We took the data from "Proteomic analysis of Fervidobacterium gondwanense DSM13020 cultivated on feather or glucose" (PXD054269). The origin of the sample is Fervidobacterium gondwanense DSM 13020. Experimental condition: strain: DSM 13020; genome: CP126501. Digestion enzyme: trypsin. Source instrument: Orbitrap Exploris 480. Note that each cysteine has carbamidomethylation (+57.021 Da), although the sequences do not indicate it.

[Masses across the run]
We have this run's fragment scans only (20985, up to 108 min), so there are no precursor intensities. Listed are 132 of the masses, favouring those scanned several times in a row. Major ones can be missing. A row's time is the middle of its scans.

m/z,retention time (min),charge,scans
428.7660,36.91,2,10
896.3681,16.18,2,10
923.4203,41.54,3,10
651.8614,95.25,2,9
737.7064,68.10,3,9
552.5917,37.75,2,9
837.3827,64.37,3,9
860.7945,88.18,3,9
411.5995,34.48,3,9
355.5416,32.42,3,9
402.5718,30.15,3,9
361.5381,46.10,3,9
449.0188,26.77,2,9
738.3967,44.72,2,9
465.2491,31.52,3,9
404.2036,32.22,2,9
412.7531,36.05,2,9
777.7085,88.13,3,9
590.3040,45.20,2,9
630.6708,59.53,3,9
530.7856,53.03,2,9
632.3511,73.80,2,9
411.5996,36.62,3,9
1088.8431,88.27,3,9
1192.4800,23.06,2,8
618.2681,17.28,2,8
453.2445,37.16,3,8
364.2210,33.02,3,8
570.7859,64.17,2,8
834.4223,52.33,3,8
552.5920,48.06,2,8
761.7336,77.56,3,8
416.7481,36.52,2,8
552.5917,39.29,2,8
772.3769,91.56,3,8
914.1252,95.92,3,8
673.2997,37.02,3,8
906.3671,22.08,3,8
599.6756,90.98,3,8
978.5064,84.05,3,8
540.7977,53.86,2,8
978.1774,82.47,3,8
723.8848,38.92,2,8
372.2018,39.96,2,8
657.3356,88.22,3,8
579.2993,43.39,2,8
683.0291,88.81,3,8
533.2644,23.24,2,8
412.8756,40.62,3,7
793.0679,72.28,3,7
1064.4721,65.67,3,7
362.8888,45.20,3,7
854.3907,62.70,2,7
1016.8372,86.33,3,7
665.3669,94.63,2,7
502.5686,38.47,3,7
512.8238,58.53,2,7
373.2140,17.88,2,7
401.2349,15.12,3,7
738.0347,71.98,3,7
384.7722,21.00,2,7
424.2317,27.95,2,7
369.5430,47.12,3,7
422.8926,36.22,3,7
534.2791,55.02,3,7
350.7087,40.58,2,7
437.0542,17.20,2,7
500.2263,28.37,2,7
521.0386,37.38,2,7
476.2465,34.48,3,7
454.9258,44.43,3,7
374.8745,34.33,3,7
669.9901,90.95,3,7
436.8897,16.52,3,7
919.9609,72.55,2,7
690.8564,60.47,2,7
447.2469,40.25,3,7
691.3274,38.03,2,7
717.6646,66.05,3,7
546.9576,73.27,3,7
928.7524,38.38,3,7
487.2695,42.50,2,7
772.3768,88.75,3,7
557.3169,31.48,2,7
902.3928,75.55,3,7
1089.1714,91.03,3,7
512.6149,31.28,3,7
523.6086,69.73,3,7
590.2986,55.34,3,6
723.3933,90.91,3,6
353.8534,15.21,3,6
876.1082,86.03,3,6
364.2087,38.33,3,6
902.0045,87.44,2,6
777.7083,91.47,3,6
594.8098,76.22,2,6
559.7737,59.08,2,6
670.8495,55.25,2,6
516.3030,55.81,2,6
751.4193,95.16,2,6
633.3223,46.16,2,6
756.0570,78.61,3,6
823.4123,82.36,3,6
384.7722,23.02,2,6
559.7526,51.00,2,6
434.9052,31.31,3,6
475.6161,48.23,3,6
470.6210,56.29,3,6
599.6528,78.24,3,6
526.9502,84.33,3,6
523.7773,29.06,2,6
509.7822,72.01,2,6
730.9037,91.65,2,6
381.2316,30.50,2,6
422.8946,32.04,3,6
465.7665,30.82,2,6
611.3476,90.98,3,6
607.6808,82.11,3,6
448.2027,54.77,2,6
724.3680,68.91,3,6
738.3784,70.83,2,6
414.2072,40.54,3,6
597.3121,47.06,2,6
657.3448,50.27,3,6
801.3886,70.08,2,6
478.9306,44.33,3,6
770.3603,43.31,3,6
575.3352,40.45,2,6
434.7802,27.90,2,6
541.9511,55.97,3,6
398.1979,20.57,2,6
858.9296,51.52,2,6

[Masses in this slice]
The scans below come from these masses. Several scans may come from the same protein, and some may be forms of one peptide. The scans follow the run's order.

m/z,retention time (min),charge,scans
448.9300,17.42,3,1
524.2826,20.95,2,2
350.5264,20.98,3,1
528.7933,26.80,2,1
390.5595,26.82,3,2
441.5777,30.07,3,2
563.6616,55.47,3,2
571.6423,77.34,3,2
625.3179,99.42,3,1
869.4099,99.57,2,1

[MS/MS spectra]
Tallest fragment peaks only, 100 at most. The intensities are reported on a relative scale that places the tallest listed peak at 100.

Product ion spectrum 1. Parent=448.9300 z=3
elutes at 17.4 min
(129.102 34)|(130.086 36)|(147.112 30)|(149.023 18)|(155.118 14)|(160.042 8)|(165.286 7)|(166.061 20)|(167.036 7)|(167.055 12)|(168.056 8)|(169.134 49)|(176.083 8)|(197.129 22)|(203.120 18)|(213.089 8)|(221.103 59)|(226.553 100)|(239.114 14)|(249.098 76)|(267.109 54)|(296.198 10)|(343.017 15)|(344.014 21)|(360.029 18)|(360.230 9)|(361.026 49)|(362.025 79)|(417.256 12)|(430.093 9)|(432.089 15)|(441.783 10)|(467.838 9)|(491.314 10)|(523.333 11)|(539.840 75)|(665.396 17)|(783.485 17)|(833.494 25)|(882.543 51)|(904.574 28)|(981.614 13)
Assignments:
y1 +K: 147.112
y4 +GGV: 360.230
y8: 783.485
y9 +V: 882.543
y9++: 441.783
y10 +V: 981.614
y10++: 491.314
y11++ +P: 539.840
b2 +EH: 267.109
y1-H2O: 129.102
y1-NH3: 130.086
b2-H2O: 249.098
a2: 239.114
PVV internal: 296.198
PVVAR internal: 523.333
Possible identities: {"EHPVVARPVGGVK": "firm"}

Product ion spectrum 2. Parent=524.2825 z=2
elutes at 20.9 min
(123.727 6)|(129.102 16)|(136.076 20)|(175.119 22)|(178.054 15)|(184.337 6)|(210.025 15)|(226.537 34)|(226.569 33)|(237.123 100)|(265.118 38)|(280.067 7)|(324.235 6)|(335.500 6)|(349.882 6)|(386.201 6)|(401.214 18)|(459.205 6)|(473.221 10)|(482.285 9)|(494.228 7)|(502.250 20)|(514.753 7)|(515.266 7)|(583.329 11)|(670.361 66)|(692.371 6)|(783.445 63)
Assignments:
y1 +R: 175.119
y4 +AHV: 482.285
y5 +T: 583.329
y6 +S: 670.361
y7 +L: 783.445
b2 +TY: 265.118
a2: 237.123
immonium Y: 136.076
Possible identities: {"TYLSTAHVR": "firm"}

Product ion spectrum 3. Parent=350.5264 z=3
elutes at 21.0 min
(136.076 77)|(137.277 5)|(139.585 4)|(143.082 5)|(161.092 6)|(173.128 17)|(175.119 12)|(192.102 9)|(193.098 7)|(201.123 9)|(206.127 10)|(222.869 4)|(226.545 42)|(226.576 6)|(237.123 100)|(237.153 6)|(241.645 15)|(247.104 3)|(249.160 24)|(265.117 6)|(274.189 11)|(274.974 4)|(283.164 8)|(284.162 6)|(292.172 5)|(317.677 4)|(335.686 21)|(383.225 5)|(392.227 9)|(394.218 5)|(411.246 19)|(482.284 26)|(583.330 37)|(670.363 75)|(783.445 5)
Assignments:
y1 +R: 175.119
y2 +V: 274.189
y3 +H: 411.246
y3++: 206.127
y4 +A: 482.284
y4++: 241.645
y5 +T: 583.330
y5++: 292.172
y6 +S: 670.363
y6++: 335.686
y7 +L: 783.445
y7++: 392.227
b2 +TY: 265.117
y3-NH3: 394.218
y5-H2O++: 283.164
y7-H2O++: 383.225
a2: 237.123
LS-CO internal: 173.128
LS internal: 201.123
immonium Y: 136.076
Possible identities: {"TYLSTAHVR at M+2": "firm"}

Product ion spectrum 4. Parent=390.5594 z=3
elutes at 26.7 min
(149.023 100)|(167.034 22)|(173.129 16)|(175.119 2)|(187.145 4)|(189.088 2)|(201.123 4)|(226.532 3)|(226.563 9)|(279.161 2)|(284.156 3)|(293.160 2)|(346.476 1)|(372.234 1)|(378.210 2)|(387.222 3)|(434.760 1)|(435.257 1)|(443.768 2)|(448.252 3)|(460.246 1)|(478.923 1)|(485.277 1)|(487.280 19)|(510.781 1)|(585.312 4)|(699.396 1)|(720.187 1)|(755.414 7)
Assignments:
y1 +R: 175.119
y4 +TAT: 448.252
y5 +H: 585.312
y5++: 293.160
y7 +GL: 755.414
y7++: 378.210
y8++ +I: 434.760
y9++ +T: 485.277
b2 +LS: 201.123
b3-H2O: 284.156
a2: 173.129
Possible identities: {"LSTIGLHTATR": "firm"}

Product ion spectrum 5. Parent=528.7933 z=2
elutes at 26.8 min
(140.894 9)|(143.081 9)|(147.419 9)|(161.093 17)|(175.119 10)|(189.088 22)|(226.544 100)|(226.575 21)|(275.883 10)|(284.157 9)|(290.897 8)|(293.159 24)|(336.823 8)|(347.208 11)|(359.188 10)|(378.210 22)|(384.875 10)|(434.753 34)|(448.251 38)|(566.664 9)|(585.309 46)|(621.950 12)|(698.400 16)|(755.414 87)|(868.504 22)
Relative to scan 4, the neutral mass is about 113.08 Da lighter. Recurring here: that scan's y1, y4, y5, y5++, y7, y7++ and y8++.
Assignments:
y1 +R: 175.119
y3 +AT: 347.208
y4 +T: 448.251
y5 +H: 585.309
y5++: 293.159
y6 +L: 698.400
y7 +G: 755.414
y7++: 378.210
y8 +I: 868.504
y8++: 434.753
b2 +ST: 189.088
b4 +IG: 359.188
b3-H2O: 284.157
a2: 161.093
Possible identities: {"STIGLHTATR": "firm"}

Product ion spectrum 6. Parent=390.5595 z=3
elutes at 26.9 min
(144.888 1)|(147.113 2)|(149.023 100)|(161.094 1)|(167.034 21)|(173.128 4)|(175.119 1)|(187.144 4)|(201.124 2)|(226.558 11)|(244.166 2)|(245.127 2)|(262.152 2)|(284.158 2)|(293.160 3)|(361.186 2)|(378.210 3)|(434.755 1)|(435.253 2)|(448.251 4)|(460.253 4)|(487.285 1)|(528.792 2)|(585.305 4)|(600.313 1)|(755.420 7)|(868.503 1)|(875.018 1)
Same precursor as scan 4 and at about the same time. The peaks in common include that scan's b2, y1, y4, y5, y5++, y7, y7++ and y8++.
Assignments:
y1 +R: 175.119
y4 +TAT: 448.251
y5 +H: 585.305
y5++: 293.160
y7 +GL: 755.420
y7++: 378.210
y8 +I: 868.503
y8++: 434.755
y10++ +ST: 528.792
b2 +LS: 201.124
b3-H2O: 284.158
a2: 173.128
y8++ M+1: 435.253
Possible identities: {"LSTIGLHTATR": "firm"}

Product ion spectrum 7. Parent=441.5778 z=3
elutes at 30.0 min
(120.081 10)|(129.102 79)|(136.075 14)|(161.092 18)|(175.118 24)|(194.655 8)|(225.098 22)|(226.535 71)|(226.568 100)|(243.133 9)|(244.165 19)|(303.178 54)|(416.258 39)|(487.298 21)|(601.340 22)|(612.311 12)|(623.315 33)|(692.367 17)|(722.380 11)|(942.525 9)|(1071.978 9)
Assignments:
y1 +R: 175.118
y2 +Q: 303.178
y3 +I: 416.258
y4 +A: 487.298
y5 +N: 601.340
y8 +LEV: 942.525
b6: 623.315
b7 +V: 722.380
a2: 129.102
SH internal: 225.098
LE internal: 243.133
Possible identities: {"GVSHLEVNAIQR": "firm"}

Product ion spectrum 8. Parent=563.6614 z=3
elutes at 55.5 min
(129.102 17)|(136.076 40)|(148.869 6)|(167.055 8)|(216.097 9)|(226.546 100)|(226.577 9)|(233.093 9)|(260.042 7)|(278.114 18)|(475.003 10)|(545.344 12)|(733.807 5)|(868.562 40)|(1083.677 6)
Assignments:
y5: 545.344
y8 +PLI: 868.562
y10 +SK: 1083.677
b2 +YN: 278.114
immonium Y: 136.076
Possible identities: {"YNINTSKPLITVVAR": "good"}

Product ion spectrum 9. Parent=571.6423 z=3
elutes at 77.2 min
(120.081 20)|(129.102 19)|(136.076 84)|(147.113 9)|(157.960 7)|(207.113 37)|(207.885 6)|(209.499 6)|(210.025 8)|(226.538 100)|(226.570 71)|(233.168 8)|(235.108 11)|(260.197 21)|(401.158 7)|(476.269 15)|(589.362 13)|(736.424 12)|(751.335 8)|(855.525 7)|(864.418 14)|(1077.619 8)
Assignments:
y1 +K: 147.113
y2 +L: 260.197
y4 +TD: 476.269
y5 +L: 589.362
y6 +F: 736.424
y9 +DIL: 1077.619
b2 +YA: 235.108
b7: 751.335
b8 +I: 864.418
y1-H2O: 129.102
a2: 207.113
immonium F: 120.081
immonium Y: 136.076
Possible identities: {"YAGTDKDILFLTDLK": "firm"}

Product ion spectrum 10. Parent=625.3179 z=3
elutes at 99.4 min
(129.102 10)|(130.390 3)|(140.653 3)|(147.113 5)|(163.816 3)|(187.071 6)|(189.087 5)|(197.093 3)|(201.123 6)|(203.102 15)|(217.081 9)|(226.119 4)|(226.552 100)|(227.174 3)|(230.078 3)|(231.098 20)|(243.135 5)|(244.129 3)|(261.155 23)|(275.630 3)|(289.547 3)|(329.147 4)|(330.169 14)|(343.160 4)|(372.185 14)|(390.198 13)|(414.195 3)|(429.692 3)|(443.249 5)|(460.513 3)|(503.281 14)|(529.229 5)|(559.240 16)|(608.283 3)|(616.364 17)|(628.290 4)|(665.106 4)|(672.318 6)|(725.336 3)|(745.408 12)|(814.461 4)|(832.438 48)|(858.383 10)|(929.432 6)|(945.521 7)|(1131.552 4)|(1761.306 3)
Assignments:
y1 +K: 147.113
y2 +N: 261.155
y3 +E: 390.198
y4 +L: 503.281
y5 +L: 616.364
y6 +E: 745.408
y7 +S: 832.438
y8 +I: 945.521
b2 +TE: 231.098
b3 +V: 330.169
b5 +ND: 559.240
b6 +L: 672.318
b8 +AD: 858.383
y1-H2O: 129.102
y2-NH3: 244.129
y3-H2O: 372.185
a2: 203.102
AD internal: 187.071
SE-CO internal: 189.087
IS internal: 201.123
SE internal: 217.081
LL internal: 227.174
ND internal: 230.078
EL internal: 243.135
VND internal: 329.147
EVN internal: 343.160
NDLA internal: 414.195
ISEL internal: 443.249
Possible identities: {"TEVNDLADAISELLENK": "firm"}

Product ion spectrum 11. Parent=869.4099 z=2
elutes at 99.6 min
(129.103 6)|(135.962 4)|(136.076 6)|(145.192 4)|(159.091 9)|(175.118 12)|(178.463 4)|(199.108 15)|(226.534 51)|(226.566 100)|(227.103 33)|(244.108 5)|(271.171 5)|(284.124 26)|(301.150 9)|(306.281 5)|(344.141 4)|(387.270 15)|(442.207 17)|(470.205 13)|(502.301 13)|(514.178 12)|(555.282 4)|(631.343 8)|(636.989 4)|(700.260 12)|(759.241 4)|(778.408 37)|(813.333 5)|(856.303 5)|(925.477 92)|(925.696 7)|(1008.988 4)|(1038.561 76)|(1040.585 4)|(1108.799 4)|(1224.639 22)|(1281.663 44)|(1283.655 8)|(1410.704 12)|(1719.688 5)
Assignments:
y1 +R: 175.118
y3 +VL: 387.270
y4 +D: 502.301
y5 +E: 631.343
y6 +F: 778.408
y7 +F: 925.477
y8 +L: 1038.561
y9 +W: 1224.639
y10 +G: 1281.663
y11 +E: 1410.704
b5: 514.178
b6 +W: 700.260
b7 +L: 813.333
PE-CO internal: 199.108
PE internal: 227.103
GW internal: 244.108
PEG internal: 284.124
PEGW internal: 470.205
immonium W: 159.091
Possible identities: {"DDPEGWLFFEDVLR": "firm"}

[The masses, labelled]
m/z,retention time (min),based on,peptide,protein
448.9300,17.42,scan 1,EHPVVARPVGGVK,Trehalose synthase (ADP-glucose) (A0A1M7RRU2)
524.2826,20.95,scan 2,TYLSTAHVR,Trehalose synthase (ADP-glucose) (A0A1M7RRU2)
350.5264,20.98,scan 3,TYLSTAHVR at M+2,Trehalose synthase (ADP-glucose) (A0A1M7RRU2)
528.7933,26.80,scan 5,STIGLHTATR,Trehalose synthase (ADP-glucose) (A0A1M7RRU2)
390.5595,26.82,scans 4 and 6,LSTIGLHTATR,Trehalose synthase (ADP-glucose) (A0A1M7RRU2)
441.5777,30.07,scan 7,GVSHLEVNAIQR,Trehalose synthase (ADP-glucose) (A0A1M7RRU2)
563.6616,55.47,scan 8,YNINTSKPLITVVAR,Trehalose synthase (ADP-glucose) (A0A1M7RRU2)
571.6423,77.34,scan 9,YAGTDKDILFLTDLK,Trehalose synthase (ADP-glucose) (A0A1M7RRU2)
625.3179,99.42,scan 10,TEVNDLADAISELLENK,Trehalose synthase (ADP-glucose) (A0A1M7RRU2)
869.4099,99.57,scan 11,DDPEGWLFFEDVLR,Trehalose synthase (ADP-glucose) (A0A1M7RRU2)

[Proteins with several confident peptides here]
- Scans 1, 2, 3, 4, 5, 6, 7, 8, 9, 10 and 11: 9 peptides of Trehalose synthase (ADP-glucose) (SAMN02745226_00050, A0A1M7RRU2). These scans cover residues 216-230, 264-315, 329-341, 354-370 and 387-395 of its 406 residues.